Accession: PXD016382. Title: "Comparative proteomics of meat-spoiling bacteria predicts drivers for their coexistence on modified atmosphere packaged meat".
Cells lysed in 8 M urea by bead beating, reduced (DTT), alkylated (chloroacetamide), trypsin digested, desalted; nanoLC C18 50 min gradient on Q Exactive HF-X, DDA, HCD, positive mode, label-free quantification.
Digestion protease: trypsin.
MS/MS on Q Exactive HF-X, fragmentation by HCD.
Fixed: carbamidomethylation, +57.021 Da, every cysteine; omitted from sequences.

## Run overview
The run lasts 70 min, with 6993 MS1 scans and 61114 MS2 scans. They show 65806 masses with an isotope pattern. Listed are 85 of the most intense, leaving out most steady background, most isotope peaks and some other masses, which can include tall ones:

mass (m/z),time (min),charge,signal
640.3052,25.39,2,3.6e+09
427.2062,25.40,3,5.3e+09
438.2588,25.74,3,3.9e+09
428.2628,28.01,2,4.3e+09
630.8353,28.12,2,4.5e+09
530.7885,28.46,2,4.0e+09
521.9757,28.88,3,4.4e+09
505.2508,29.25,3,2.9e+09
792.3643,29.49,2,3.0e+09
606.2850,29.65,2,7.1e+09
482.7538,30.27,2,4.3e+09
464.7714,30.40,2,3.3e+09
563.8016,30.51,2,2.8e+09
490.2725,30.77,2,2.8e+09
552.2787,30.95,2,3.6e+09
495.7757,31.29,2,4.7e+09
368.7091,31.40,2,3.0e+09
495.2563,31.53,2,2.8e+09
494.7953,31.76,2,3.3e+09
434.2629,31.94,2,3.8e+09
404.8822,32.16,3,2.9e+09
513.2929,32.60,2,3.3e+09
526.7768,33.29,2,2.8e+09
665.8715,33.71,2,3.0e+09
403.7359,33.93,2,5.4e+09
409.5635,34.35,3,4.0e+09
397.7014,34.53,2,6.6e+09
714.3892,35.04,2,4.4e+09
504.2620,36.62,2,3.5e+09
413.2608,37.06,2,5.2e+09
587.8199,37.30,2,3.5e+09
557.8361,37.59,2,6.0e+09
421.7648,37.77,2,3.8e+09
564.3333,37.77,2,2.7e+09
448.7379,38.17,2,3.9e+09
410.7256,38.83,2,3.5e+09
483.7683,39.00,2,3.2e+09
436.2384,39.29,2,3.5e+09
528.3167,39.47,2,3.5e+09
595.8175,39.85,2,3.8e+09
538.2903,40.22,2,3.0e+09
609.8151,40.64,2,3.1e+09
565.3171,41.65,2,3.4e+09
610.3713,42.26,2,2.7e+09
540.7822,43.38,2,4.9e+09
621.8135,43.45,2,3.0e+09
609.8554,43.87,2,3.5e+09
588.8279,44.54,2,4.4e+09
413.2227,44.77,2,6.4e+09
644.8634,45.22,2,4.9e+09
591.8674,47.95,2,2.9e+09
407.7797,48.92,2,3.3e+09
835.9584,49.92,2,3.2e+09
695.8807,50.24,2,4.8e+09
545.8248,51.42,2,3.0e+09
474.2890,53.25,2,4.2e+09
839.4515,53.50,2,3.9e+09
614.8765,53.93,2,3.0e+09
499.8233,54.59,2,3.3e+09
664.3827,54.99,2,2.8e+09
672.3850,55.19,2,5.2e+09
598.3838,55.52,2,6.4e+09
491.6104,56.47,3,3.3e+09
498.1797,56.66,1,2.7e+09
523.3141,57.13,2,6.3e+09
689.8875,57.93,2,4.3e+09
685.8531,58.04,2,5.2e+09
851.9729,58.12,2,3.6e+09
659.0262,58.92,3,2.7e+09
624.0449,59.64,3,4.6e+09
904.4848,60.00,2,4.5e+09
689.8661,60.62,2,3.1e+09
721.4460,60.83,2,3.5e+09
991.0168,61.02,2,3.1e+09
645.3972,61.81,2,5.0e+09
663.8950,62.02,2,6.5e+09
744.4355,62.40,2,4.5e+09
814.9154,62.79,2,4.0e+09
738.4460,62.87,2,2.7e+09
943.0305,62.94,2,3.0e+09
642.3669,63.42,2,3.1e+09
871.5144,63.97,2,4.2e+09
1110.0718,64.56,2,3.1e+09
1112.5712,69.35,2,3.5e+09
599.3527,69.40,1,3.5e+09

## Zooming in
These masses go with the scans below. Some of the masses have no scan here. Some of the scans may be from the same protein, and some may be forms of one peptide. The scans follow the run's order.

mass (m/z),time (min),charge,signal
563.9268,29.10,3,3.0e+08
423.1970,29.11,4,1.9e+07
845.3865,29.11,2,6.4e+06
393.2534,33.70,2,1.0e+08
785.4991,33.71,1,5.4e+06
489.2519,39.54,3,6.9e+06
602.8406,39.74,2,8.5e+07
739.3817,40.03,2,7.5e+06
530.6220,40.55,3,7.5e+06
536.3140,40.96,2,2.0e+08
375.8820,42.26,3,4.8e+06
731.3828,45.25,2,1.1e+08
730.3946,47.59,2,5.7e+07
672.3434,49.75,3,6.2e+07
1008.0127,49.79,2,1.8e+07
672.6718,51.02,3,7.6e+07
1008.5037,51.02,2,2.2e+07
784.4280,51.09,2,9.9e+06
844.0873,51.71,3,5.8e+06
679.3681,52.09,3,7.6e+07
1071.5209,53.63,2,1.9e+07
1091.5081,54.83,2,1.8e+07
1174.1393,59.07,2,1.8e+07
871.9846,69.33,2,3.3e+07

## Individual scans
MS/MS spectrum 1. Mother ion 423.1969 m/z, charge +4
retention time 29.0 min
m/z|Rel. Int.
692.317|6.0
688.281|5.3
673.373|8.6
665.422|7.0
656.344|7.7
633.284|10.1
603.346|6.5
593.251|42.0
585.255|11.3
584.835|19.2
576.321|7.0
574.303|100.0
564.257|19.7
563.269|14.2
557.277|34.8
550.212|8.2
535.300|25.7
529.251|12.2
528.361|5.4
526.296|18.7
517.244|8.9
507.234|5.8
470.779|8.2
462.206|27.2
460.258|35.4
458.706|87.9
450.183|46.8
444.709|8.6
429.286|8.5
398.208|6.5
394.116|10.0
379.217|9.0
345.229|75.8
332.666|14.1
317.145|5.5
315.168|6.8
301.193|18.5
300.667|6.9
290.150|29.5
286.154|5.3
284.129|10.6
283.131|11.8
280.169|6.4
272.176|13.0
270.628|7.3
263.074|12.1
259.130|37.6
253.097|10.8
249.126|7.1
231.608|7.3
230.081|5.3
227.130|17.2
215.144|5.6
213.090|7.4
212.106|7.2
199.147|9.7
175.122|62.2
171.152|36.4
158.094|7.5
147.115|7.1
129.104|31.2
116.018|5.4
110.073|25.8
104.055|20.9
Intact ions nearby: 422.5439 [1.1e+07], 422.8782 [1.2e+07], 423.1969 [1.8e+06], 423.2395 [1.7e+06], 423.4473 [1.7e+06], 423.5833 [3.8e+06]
Ranking: {"HDVGSHPDAPNLCDR": "very high, 99%"}
From: Isoleucine--tRNA ligase (ileS, A0A7Z8CYC5)
Interpreted peaks: 110.073 imm H, 158.094 y1-NH3, 175.122 y1, 253.097 b2, 284.129 internal PDA, 290.150 y2, 317.145 b6++, 450.183 y3, 458.706 b9++, 507.234 b10++, 529.251 y9++, 563.269 y4, 564.257 b11++, 633.284 b6
Looks chimeric with: VVEFQHVKPGK, 3+, precursor 423.25. Ions: 147.115 y1, 199.147 b2, 301.193 y3, 429.286 y4, 528.361 y5, 665.422 y6

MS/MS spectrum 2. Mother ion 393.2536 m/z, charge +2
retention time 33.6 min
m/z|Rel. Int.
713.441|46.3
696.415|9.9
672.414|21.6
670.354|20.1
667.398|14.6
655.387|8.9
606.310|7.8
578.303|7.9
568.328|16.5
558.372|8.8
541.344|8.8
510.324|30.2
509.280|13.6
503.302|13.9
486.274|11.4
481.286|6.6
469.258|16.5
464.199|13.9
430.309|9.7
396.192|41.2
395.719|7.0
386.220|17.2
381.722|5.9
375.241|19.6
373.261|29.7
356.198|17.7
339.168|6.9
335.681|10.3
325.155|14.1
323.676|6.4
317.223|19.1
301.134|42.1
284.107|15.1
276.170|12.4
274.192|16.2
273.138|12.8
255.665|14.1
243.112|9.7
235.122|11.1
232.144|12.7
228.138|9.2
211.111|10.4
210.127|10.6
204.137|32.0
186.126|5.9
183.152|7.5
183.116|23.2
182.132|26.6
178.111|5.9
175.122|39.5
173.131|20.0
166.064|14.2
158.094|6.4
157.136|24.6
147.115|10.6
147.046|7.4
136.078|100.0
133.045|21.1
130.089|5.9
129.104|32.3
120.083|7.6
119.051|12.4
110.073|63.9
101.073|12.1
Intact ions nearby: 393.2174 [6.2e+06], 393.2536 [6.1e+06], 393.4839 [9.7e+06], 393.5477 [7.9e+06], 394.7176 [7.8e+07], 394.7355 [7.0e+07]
Ranking: {"LNQLIGK": "very high, 98%"}
From: Isoleucine--tRNA ligase (ileS, A0A7Z8CYC5)
Interpreted peaks: 101.073 imm Q, 129.104 y1-H2O, 130.089 y1-NH3, 147.115 y1, 186.126 y2-H2O, 204.137 y2, 210.127 b2-H2O, 211.111 b2-NH3, 228.138 b2, 317.223 y3, 339.168 b3-NH3, 356.198 b3, 430.309 y4, 541.344 y5-NH3, 558.372 y5, 655.387 y6-NH3, 672.414 y6
Looks chimeric with: YYHPLQVTR, 3+, precursor 392.88. Ions: 175.122 y1, 276.170 y2, 375.241 y3, 464.199 b3, 503.302 y4, 713.441 y6

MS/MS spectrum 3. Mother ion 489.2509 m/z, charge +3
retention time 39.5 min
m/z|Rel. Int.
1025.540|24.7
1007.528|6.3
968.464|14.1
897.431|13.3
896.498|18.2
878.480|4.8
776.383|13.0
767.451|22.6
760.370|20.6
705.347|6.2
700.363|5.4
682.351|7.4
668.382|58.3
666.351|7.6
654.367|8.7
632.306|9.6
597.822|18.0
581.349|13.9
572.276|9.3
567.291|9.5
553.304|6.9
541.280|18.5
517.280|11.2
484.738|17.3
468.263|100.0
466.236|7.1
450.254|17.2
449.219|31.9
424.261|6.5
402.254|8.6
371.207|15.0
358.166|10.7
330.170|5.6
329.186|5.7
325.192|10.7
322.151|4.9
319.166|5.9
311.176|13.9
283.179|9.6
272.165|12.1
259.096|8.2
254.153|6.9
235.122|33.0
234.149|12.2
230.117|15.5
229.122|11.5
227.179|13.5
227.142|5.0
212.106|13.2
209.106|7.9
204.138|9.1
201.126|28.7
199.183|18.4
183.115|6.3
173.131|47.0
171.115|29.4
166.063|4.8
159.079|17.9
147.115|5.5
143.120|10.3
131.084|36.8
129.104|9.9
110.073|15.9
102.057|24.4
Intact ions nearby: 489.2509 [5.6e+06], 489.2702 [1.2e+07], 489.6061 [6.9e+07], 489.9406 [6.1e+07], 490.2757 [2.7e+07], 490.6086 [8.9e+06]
Ranking: unassigned

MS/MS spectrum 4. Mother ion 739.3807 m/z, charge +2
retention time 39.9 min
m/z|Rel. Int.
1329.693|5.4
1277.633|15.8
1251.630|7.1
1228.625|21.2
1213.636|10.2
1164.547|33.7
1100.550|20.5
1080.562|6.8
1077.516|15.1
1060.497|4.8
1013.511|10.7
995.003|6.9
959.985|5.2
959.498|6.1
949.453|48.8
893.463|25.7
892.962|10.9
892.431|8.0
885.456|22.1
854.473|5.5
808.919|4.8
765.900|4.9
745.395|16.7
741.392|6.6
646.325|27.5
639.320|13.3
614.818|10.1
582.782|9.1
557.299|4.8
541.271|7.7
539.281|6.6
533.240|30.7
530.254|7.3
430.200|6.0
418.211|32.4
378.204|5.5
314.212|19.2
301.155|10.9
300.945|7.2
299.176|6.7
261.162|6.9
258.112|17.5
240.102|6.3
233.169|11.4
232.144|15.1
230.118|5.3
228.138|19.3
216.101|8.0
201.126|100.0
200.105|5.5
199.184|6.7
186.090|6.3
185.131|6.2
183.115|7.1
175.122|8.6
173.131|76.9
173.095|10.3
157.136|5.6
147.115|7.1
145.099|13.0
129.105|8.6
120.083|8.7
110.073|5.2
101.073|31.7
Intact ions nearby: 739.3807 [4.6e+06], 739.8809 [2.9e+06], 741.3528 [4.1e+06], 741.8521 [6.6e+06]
Ranking: {"TVLSQGM[+15.9949]VLDGEGR": "very high, 99%"}
From: Isoleucine--tRNA ligase (ileS, A0A7Z8CYC5)
Interpreted peaks: 101.073 imm Q, 173.131 a2, 175.122 y1, 183.115 b2-H2O, 186.090 internal QG, 201.126 b2, 216.101 internal SQ, 232.144 y2, 314.212 b3, 418.211 y4, 530.254 y10-H2O++, 533.240 y5, 582.782 y11++, 639.320 y12++, 646.325 y6, 745.395 y7, 885.456 y9-CH4SO, 892.431 y8, 949.453 y9, 1013.511 y10-CH4SO, 1060.497 y10-NH3, 1077.516 y10, 1100.550 b11-NH3, 1164.547 y11, 1213.636 y12-CH4SO, 1277.633 y12

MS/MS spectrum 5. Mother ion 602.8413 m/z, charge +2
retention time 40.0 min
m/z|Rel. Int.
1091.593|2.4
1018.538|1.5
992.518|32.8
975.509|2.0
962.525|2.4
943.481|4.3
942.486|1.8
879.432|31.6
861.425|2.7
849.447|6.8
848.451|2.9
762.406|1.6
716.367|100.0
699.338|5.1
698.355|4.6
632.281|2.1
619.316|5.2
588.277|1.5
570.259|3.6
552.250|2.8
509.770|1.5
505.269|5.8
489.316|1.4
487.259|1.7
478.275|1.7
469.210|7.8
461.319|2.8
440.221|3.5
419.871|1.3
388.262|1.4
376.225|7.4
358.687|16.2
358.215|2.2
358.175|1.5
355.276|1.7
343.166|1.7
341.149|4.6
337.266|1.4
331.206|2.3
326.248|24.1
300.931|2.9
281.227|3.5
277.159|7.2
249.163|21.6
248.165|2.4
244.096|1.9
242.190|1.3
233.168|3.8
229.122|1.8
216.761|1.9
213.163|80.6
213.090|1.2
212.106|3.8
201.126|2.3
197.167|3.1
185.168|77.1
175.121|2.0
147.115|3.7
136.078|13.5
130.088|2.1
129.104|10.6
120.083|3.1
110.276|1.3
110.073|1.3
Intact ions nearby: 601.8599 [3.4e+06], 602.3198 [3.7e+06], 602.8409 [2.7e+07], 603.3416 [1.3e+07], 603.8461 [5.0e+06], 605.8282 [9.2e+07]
Ranking: {"LVLYPNEQTK": "very high, 99%"}
From: Isoleucine--tRNA ligase (ileS, A0A7Z8CYC5)
Interpreted peaks: 129.104 y1-H2O, 130.088 y1-NH3, 136.078 imm Y, 147.115 y1, 185.168 a2, 212.106 internal PN, 213.163 b2, 244.096 internal NE, 248.165 y2, 249.163 internal LY-CO, 277.159 internal LY, 326.248 b3, 341.149 internal PNE, 358.215 y3-H2O, 358.687 y6++, 376.225 y3, 440.221 y7++, 461.319 a4, 469.210 internal PNEQ, 487.259 y4-H2O, 489.316 b4, 505.269 y4, 570.259 internal PNEQT, 619.316 y5, 698.355 y6-H2O, 699.338 y6-NH3, 716.367 y6, 861.425 y7-H2O, 879.432 y7, 992.518 y8, 1091.593 y9

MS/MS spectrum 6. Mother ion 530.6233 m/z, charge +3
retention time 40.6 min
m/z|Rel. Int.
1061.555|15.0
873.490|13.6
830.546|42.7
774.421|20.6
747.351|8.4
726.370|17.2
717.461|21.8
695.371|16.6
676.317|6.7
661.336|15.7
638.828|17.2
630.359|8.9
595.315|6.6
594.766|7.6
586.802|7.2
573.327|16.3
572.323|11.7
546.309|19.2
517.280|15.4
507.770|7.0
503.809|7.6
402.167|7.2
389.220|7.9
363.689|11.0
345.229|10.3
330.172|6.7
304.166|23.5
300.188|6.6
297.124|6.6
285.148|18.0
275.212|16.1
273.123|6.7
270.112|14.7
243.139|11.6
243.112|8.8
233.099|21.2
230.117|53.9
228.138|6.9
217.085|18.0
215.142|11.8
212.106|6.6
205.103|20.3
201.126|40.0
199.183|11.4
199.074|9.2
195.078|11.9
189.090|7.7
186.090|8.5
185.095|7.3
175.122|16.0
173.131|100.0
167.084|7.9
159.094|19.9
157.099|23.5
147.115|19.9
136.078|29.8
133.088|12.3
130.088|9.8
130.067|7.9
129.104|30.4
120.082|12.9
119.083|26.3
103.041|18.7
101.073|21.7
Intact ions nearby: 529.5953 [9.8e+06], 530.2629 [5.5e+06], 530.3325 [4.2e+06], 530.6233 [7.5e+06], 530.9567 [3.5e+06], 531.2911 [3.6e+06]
Compared with scan 4, the neutral mass is about 112.10 Da heavier. The peaks in common include scan 4's b2. Moved by the same mass, divided by the ion's charge: scan 4's y9 to 1061.555 (y10 here), y11++ to 638.828 (y12++ here), y12++ to 695.371 (y13++ here).
Ranking: {"TVLSQGMVLDGEGRK": "very high, 99%"}
From: Isoleucine--tRNA ligase (ileS, A0A7Z8CYC5)
Interpreted peaks: 101.073 imm Q, 129.104 y1-H2O, 130.088 y1-NH3, 147.115 y1, 173.131 a2, 201.126 b2, 273.123 internal SQG, 546.309 y5, 586.802 y11-NH3++, 595.315 y11++, 638.828 y12++, 661.336 y6, 695.371 y13++, 774.421 y7, 873.490 y8, 1061.555 y10

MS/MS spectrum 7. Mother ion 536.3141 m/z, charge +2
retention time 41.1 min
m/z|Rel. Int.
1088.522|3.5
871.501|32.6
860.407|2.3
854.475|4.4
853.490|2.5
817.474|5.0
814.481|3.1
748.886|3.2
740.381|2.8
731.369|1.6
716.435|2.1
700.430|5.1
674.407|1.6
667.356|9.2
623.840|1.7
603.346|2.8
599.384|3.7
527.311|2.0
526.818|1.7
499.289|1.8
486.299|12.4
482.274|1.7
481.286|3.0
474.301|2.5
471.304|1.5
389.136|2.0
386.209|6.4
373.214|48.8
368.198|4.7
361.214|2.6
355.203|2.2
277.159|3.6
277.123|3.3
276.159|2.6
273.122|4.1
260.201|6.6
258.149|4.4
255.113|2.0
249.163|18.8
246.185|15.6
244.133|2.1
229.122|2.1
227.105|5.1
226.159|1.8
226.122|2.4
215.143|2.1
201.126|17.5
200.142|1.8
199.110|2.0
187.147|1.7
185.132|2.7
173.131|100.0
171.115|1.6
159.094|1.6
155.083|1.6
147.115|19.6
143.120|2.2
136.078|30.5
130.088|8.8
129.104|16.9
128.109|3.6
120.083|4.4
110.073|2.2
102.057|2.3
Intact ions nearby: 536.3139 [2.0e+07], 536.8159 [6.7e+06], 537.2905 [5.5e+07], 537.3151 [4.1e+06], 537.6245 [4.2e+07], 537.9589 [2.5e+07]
Ranking: {"SIGNTILPEK": "very high, 99%"}
From: Isoleucine--tRNA ligase (ileS, A0A7Z8CYC5)
Interpreted peaks: 102.057 imm E, 129.104 y1-H2O, 130.088 y1-NH3, 143.120 internal IG-CO, 147.115 y1, 171.115 internal IG, 173.131 a2, 187.147 internal TI-CO, 199.110 internal PE-CO, 201.126 b2, 215.143 internal TI, 227.105 internal PE, 255.113 internal GNT-H2O, 258.149 b3, 273.122 internal GNT, 276.159 y2, 355.203 y3-H2O, 373.214 y3, 386.209 internal IGNT, 486.299 y4, 527.311 p-H2O++, 599.384 y5, 700.430 y6, 814.481 y7, 853.490 y8-H2O, 854.475 y8-NH3, 871.501 y8
Looks chimeric with: LYSGEDKTIEIDVK, 3+, precursor 537.29. Ions: 246.185 y2, 277.159 b2, 361.214 y3, 474.301 y4, 603.346 y5, 817.474 y7

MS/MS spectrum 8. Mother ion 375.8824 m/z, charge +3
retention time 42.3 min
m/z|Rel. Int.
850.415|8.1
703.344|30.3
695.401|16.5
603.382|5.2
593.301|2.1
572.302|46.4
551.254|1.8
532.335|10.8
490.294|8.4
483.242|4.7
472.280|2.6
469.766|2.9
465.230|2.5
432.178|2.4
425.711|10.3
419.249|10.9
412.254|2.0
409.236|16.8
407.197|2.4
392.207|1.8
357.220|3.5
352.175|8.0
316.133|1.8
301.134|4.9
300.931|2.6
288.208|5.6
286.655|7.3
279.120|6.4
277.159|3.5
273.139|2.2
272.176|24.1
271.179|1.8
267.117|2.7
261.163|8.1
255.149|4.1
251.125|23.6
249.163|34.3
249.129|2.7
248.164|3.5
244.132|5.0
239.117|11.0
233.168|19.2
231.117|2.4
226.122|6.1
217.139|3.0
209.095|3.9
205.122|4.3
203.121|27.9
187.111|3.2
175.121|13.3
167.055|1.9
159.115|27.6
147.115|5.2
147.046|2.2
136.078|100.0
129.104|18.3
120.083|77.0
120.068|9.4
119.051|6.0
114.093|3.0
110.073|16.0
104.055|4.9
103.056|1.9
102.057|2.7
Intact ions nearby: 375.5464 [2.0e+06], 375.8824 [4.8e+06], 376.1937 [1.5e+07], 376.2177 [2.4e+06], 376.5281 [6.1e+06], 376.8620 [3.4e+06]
Ranking: {"SVDKYLMIR selected as M+1": "very high, 99%"}
From: Isoleucine--tRNA ligase (ileS, A0A7Z8CYC5)
Interpreted peaks: 104.055 imm M, 136.078 imm Y, 159.115 a2, 175.121 y1, 187.111 b2, 271.179 y2-NH3, 288.208 y2, 407.197 internal DKY, 412.254 y6++, 419.249 y3, 469.766 y7++, 532.335 y4, 593.301 b5, 695.401 y5

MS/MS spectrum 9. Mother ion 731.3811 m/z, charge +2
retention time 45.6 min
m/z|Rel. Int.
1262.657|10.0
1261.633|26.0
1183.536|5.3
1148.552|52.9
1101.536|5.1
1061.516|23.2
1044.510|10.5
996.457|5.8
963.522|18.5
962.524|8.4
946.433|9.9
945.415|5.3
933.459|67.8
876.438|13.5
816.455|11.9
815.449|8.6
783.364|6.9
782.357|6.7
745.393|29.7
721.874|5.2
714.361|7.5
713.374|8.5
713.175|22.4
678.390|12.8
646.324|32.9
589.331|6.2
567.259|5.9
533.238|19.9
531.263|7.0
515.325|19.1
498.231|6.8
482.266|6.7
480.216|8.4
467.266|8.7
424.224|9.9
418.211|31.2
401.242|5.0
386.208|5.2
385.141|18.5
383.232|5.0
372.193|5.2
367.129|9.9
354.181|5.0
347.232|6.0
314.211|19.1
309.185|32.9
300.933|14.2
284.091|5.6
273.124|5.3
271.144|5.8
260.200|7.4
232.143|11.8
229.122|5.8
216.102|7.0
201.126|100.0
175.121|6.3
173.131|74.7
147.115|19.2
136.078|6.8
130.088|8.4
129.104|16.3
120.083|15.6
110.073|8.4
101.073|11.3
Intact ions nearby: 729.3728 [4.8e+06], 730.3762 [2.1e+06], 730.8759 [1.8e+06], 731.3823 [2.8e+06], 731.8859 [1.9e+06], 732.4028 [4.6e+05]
Against scan 4, the neutral mass is about 16.00 Da lighter. Recurring here: scan 4's b2, b3, y1, y2, y4, y5, y6 and y7. Shifted by that mass: that scan's y8 to 876.438, y9 to 933.459, y10 to 1061.516, y11 to 1148.552, y12 to 1261.633.
Ranking: {"TVLSQGMVLDGEGR": "very high, 99%"}
From: Isoleucine--tRNA ligase (ileS, A0A7Z8CYC5)
Interpreted peaks: 101.073 imm Q, 173.131 a2, 175.121 y1, 201.126 b2, 216.102 internal SQ, 229.122 internal LD, 232.143 y2, 273.124 internal SQG, 314.211 b3, 383.232 b4-H2O, 386.208 internal LSQG, 401.242 b4, 418.211 y4, 531.263 y10++, 533.238 y5, 646.324 y6, 745.393 y7, 876.438 y8, 933.459 y9, 1061.516 y10, 1148.552 y11, 1261.633 y12

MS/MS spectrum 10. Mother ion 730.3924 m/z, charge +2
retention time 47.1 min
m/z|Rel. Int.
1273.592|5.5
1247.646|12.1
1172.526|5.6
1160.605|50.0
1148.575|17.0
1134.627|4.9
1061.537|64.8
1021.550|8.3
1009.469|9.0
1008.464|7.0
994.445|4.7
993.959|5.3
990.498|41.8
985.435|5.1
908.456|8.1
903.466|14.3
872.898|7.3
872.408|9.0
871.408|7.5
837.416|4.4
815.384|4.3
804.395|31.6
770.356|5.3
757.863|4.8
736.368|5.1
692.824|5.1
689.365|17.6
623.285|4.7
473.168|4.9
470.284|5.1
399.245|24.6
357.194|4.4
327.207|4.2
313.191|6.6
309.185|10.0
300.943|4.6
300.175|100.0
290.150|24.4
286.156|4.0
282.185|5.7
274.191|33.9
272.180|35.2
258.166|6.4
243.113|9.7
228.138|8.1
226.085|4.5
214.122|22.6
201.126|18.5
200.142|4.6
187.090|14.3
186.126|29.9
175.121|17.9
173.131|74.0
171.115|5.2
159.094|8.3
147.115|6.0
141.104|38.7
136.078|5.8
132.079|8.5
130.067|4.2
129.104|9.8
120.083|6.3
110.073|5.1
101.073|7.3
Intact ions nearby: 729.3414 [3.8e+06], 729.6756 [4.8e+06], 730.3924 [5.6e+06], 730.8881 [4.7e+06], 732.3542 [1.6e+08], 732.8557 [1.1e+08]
Ranking: {"LWVASVDTQADVR": "very high, 99%"}
From: Isoleucine--tRNA ligase (ileS, A0A7Z8CYC5)
Interpreted peaks: 101.073 imm Q, 159.094 imm W, 171.115 internal VA, 175.121 y1, 272.180 a2, 274.191 y2, 300.175 b2, 399.245 b3, 470.284 b4, 689.365 y6, 804.395 y7, 903.466 y8, 990.498 y9, 1061.537 y10, 1160.605 y11

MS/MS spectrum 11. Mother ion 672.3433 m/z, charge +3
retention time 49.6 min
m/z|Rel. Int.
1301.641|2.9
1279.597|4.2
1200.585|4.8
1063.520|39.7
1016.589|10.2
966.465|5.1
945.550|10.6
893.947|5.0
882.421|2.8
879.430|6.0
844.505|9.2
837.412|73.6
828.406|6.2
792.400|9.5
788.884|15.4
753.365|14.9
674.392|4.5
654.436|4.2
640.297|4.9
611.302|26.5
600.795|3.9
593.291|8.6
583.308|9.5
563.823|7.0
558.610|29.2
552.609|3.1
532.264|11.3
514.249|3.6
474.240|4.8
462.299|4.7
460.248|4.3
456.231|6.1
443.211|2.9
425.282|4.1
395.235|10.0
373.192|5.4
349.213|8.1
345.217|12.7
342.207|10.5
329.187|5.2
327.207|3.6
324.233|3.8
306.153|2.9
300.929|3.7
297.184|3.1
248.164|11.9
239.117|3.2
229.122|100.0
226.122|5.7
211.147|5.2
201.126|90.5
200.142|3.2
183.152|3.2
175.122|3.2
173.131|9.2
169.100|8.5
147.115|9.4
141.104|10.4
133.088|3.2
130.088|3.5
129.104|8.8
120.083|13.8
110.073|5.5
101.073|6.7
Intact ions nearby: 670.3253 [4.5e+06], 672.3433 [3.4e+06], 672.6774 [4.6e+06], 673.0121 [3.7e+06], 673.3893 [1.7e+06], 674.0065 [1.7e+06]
Ranking: {"DLLPAGFTHPSSPNGEFTK": "very high, 99%"}
From: Isoleucine--tRNA ligase (ileS, A0A7Z8CYC5)
Interpreted peaks: 110.073 imm H, 120.083 imm F, 129.104 y1-H2O, 130.088 y1-NH3, 141.104 internal PA-CO, 147.115 y1, 169.100 internal PA, 183.152 internal LP-CO, 201.126 a2, 211.147 internal LP, 226.122 internal PAG, 229.122 b2, 239.117 internal TH, 248.164 y2, 324.233 internal LLP, 342.207 b3, 373.192 internal PAGF, 395.235 y3, 443.211 internal GFTH, 474.240 internal PAGFT, 532.264 y10++, 558.610 y16+++, 600.795 y11++, 611.302 internal PAGFTH, 753.365 y14++, 788.884 y15++, 792.400 y7, 828.406 y16-H2O++, 837.412 y16++, 879.430 y8, 893.947 y17++, 966.465 y9, 1063.520 y10, 1200.585 y11, 1301.641 y12

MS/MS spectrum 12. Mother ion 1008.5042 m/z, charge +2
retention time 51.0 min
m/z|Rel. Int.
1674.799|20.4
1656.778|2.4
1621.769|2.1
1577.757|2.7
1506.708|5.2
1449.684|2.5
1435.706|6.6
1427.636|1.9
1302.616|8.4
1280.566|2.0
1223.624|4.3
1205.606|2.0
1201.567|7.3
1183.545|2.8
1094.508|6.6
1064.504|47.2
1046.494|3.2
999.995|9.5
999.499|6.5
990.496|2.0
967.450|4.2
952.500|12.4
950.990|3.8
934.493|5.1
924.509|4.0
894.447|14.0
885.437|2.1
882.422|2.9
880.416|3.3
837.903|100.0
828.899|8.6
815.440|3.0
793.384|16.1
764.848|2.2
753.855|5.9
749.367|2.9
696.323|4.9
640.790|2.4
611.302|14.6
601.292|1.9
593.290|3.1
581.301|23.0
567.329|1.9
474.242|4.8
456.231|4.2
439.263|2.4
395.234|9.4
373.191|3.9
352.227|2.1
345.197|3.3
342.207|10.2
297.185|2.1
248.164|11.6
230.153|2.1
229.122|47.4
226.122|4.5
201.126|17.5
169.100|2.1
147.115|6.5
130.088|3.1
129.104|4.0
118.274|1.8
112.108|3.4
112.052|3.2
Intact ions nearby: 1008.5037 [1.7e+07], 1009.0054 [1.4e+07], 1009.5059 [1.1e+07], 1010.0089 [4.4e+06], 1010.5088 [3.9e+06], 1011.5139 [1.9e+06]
Relative to scan 11, this peptide measures about 0.99 Da heavier. Shared peaks include that scan's b2, b3, y1, y2 and y3. Moved by the same mass: scan 11's y7 to 793.384, y8 to 880.416, y9 to 967.450, y10 to 1064.504, y11 to 1201.567.
Ranking: {"DLLPAGFTHPSSPN[+0.9840]GEFTK": "very high, 99%"}
From: Isoleucine--tRNA ligase (ileS, A0A7Z8CYC5)
Interpreted peaks: 129.104 y1-H2O, 130.088 y1-NH3, 147.115 y1, 169.100 internal PA, 201.126 a2, 226.122 internal PAG, 229.122 b2, 230.153 y2-H2O, 248.164 y2, 342.207 b3, 373.191 internal PAGF, 395.234 y3, 439.263 b4, 474.242 internal PAGFT, 581.301 y5, 601.292 y11++, 611.302 internal PAGFTH, 696.323 y6, 753.855 y14++, 793.384 y7, 815.440 b8, 828.899 y16-H2O++, 837.903 y16++, 880.416 y8, 885.437 y17-H2O++, 894.447 y17++, 924.509 a9, 934.493 b9-H2O, 950.990 y18++, 952.500 b9, 967.450 y9, 999.499 p-H2O++, 999.995 p-NH3++, 1046.494 y10-H2O, 1064.504 y10, 1183.545 y11-H2O, 1201.567 y11, 1205.606 b12-H2O, 1223.624 b12, 1302.616 y12, 1435.706 b14, 1449.684 y13, 1506.708 y14, 1577.757 y15, 1621.769 b16, 1656.778 y16-H2O, 1674.799 y16

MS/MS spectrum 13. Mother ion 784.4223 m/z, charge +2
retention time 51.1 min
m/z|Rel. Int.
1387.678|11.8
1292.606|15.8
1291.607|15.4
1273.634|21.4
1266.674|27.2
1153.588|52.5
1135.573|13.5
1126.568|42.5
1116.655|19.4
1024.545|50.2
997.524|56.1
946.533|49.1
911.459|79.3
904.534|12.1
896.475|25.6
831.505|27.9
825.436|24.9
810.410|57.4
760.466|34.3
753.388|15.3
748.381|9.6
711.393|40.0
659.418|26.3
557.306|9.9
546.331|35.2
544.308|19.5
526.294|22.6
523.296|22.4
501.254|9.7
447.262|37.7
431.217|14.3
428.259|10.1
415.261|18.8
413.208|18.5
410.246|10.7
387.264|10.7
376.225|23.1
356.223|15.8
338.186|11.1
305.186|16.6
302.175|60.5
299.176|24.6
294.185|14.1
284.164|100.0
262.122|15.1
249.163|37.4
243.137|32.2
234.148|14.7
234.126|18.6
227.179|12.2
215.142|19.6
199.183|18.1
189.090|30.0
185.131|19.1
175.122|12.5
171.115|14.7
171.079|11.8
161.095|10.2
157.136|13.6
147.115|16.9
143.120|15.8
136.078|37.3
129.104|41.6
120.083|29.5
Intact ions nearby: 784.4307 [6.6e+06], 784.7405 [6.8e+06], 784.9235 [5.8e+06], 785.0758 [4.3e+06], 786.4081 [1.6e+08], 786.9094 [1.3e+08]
Ranking: {"TSIIEITGTETQFK": "very high, 99%"}
From: Translation initiation factor IF-2 (MX635_13720, A0AAW8RH89)
Interpreted peaks: 120.083 imm F, 129.104 y1-H2O, 147.115 y1, 161.095 a2, 171.079 b2-H2O, 189.090 b2, 284.164 b3-H2O, 294.185 y2, 302.175 b3, 356.223 internal IIE, 387.264 a4, 415.261 b4, 523.296 y4, 526.294 b5-H2O, 544.308 b5, 753.388 y6, 810.410 y7, 911.459 y8, 1024.545 y9, 1135.573 y10-H2O, 1153.588 y10, 1266.674 y11

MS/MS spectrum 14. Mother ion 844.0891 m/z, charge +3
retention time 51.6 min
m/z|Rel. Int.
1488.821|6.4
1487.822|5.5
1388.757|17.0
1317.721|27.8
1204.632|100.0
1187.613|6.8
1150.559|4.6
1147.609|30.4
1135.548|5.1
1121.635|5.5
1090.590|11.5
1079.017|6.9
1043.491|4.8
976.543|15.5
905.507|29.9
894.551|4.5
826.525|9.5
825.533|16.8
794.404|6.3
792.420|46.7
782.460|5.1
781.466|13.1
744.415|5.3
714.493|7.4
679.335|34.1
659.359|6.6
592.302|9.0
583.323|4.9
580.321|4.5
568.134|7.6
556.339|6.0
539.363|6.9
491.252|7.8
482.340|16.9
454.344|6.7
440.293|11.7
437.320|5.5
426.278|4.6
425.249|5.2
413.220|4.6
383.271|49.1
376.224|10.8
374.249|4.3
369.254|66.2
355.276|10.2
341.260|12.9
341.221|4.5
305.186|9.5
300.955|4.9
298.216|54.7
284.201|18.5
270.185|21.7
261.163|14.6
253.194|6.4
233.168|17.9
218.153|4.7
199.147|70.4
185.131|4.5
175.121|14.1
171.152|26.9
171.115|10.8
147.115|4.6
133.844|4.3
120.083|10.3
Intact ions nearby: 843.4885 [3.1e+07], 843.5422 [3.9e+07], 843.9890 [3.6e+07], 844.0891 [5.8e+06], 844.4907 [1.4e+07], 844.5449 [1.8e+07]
Ranking: {"FLLANTSDFDQKADAVDYNNLR": "low, 60%", "another sequence or form": "low, 40%"}
From: Isoleucine--tRNA ligase (ileS, A0A7Z8CYC5), if the peptide is right
Interpreted peaks: 120.083 imm F, 175.121 y1, 233.168 a2, 261.163 b2, 374.249 b3, 1043.491 y18++, 1079.017 y19++, 1135.548 y20++, 1150.559 y10
Looks chimeric with: VVVALGGNAILSTDASAK, 2+, precursor 843.49. Ions: 147.115 y1, 199.147 b2, 218.153 y2, 298.216 b3, 305.186 y3, 369.254 b4, 376.224 y4, 482.340 b5, 491.252 y5, 539.363 b6, 592.302 y6, 679.335 y7, 781.466 b9, 792.420 y8, 894.551 b10, 905.507 y9, 976.543 y10, 1090.590 y11, 1147.609 y12, 1204.632 y13, 1317.721 y14, 1388.757 y15, 1487.822 y16

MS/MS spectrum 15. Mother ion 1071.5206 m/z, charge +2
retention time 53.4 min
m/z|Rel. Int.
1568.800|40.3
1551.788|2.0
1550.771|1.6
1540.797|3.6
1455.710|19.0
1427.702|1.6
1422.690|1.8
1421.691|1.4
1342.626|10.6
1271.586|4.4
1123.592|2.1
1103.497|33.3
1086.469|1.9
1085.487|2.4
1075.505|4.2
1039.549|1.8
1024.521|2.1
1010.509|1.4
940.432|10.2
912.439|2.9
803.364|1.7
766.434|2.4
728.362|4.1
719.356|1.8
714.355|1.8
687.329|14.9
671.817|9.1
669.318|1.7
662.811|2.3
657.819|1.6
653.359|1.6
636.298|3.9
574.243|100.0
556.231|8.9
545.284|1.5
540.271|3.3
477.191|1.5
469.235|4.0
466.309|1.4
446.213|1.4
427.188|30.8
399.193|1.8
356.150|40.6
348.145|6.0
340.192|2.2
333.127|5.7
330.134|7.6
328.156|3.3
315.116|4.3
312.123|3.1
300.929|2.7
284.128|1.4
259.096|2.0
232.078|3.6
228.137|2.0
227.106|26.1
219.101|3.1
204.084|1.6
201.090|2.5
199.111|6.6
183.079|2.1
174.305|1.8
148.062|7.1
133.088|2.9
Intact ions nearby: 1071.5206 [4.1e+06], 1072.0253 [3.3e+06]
Ranking: {"CATIVEEHYPAALLPEEAE": "very high, 99%"}
From: Isoleucine--tRNA ligase (ileS, A0A7Z8CYC5)
Interpreted peaks: 148.062 y1, 199.111 internal PE-CO, 201.090 y2-H2O, 204.084 a2, 219.101 y2, 227.106 internal PE, 232.078 b2, 259.096 internal EE, 315.116 b3-H2O, 330.134 y3-H2O, 333.127 b3, 340.192 internal LPE, 348.145 y3, 356.150 internal PEE, 427.188 internal PEEA, 446.213 b4, 466.309 internal PAALL, 469.235 internal LPEE, 477.191 y4, 545.284 b5, 556.231 y5-H2O, 574.243 y5, 636.298 b11++, 662.811 b12-H2O++, 669.318 y6-H2O, 671.817 b12++, 687.329 y6, 719.356 b13-H2O++, 728.362 b13++, 803.364 b7, 912.439 a8, 940.432 b8, 1039.549 y10, 1075.505 a9, 1085.487 b9-H2O, 1103.497 b9, 1271.586 b11, 1342.626 b12, 1455.710 b13, 1540.797 a14, 1568.800 b14

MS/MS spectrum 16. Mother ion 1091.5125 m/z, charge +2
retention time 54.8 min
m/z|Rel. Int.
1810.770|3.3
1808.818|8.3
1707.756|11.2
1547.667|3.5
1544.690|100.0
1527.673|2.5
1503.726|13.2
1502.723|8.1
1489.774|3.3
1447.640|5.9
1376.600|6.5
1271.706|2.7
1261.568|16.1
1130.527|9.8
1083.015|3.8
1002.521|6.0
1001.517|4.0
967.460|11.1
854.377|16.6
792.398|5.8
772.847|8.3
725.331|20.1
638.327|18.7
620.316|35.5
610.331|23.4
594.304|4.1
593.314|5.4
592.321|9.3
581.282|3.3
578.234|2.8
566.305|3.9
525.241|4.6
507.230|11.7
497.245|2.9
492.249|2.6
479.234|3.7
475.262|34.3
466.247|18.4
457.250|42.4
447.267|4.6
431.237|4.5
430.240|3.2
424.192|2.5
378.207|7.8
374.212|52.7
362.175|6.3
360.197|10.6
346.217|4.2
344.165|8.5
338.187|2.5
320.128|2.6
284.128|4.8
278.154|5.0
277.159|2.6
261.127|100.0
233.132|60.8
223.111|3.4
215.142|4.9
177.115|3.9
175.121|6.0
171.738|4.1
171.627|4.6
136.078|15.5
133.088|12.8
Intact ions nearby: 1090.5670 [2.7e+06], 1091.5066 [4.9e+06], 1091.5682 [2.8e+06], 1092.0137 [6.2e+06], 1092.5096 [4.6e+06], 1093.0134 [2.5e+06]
Ranking: {"PYLTYPADMYLEGSDQYR": "very high, 99%"}
From: Isoleucine--tRNA ligase (ileS, A0A7Z8CYC5)
Interpreted peaks: 136.078 imm Y, 175.121 y1, 215.142 internal LT, 233.132 a2, 261.127 b2, 277.159 internal YL, 284.128 internal PAD, 338.187 y2, 344.165 internal TYP-H2O, 346.217 a3, 360.197 internal YLT-H2O, 362.175 internal TYP, 374.212 b3, 378.207 internal YLT, 447.267 a4, 457.250 b4-H2O, 466.247 y3, 475.262 b4, 578.234 internal PADMY, 581.282 y4, 610.331 a5, 620.316 b5-H2O, 638.327 b5, 725.331 y6, 772.847 y13++, 854.377 y7, 967.460 y8, 1130.527 y9, 1261.568 y10, 1376.600 y11, 1447.640 y12, 1527.673 y13-NH3, 1544.690 y13, 1707.756 y14, 1808.818 y15

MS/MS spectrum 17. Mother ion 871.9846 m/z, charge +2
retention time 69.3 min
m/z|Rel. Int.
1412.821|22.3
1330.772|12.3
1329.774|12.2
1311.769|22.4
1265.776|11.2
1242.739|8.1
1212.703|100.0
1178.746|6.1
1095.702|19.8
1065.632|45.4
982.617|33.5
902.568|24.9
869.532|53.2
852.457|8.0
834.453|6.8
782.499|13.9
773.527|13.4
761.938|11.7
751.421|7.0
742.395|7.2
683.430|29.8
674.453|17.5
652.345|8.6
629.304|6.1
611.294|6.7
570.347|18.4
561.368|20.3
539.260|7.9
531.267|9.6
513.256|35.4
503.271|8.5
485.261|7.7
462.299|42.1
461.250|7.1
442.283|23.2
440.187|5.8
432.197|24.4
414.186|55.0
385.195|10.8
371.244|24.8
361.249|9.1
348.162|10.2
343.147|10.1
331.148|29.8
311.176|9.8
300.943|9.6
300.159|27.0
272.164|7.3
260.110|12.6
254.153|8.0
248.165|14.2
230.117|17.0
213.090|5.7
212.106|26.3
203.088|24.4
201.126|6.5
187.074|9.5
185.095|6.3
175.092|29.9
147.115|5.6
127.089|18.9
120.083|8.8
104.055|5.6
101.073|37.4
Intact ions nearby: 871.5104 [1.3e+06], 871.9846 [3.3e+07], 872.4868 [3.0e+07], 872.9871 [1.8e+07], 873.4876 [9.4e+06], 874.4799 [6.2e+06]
Ranking: {"AMQTVFYEVLVTLTK": "very high, 99%"}
From: Isoleucine--tRNA ligase (ileS, A0A7Z8CYC5)
Interpreted peaks: 101.073 imm Q, 104.055 imm M, 120.083 imm F, 147.115 y1, 175.092 a2, 201.126 internal TV, 203.088 b2, 212.106 internal QT-H2O, 230.117 internal QT, 248.165 y2, 260.110 internal MQ, 331.148 b3, 361.249 y3, 414.186 b4-H2O, 432.197 b4, 440.187 internal FYE, 462.299 y4, 503.271 a5, 513.256 b5-H2O, 531.267 b5, 539.260 internal VFYE, 561.368 y5, 674.453 y6, 761.938 y13-H2O++, 773.527 y7, 902.568 y8, 1065.632 y9, 1212.703 y10, 1311.769 y11, 1412.821 y12

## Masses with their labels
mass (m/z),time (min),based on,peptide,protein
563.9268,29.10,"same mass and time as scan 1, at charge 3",HDVGSHPDAPNLCDR,ileS
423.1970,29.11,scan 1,HDVGSHPDAPNLCDR,ileS
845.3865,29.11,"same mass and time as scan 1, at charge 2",HDVGSHPDAPNLCDR,ileS
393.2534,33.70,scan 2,LNQLIGK,ileS
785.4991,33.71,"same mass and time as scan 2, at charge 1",LNQLIGK,ileS
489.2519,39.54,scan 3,unknown,-
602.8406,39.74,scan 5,LVLYPNEQTK,ileS
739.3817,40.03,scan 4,TVLSQGM[+15.9949]VLDGEGR,ileS
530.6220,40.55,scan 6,TVLSQGMVLDGEGRK,ileS
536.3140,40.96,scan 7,SIGNTILPEK,ileS
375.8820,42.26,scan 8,SVDKYLMIR selected as M+1,ileS
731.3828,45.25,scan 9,TVLSQGMVLDGEGR,ileS
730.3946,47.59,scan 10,LWVASVDTQADVR,ileS
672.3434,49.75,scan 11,DLLPAGFTHPSSPNGEFTK,ileS
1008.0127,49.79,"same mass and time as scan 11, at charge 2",DLLPAGFTHPSSPNGEFTK,ileS
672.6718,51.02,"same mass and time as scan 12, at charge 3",DLLPAGFTHPSSPN[+0.9840]GEFTK,ileS
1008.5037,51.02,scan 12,DLLPAGFTHPSSPN[+0.9840]GEFTK,ileS
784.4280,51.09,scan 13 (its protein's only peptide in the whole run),TSIIEITGTETQFK,Translation initiation factor IF-2 (A0AAW8RH89) (rests on one peptide)
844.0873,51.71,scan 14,FLLANTSDFDQKADAVDYNNLR (uncertain),"ileS, if the peptide is right"
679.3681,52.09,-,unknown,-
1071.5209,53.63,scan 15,CATIVEEHYPAALLPEEAE,ileS
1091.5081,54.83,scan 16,PYLTYPADMYLEGSDQYR,ileS
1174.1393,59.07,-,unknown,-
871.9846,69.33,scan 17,AMQTVFYEVLVTLTK,ileS

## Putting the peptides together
- Scans 1, 2, 4, 5, 6, 7, 8, 9, 10, 11, 12, 15, 16 and 17: 12 peptides of Isoleucine--tRNA ligase (ileS, A0A7Z8CYC5). These scans cover residues 500-518, 541-558, 579-593, 597-606, 618-630, 674-689, 738-752, 828-837 and 895-928 of its 928 residues. Scan 14 may belong here too.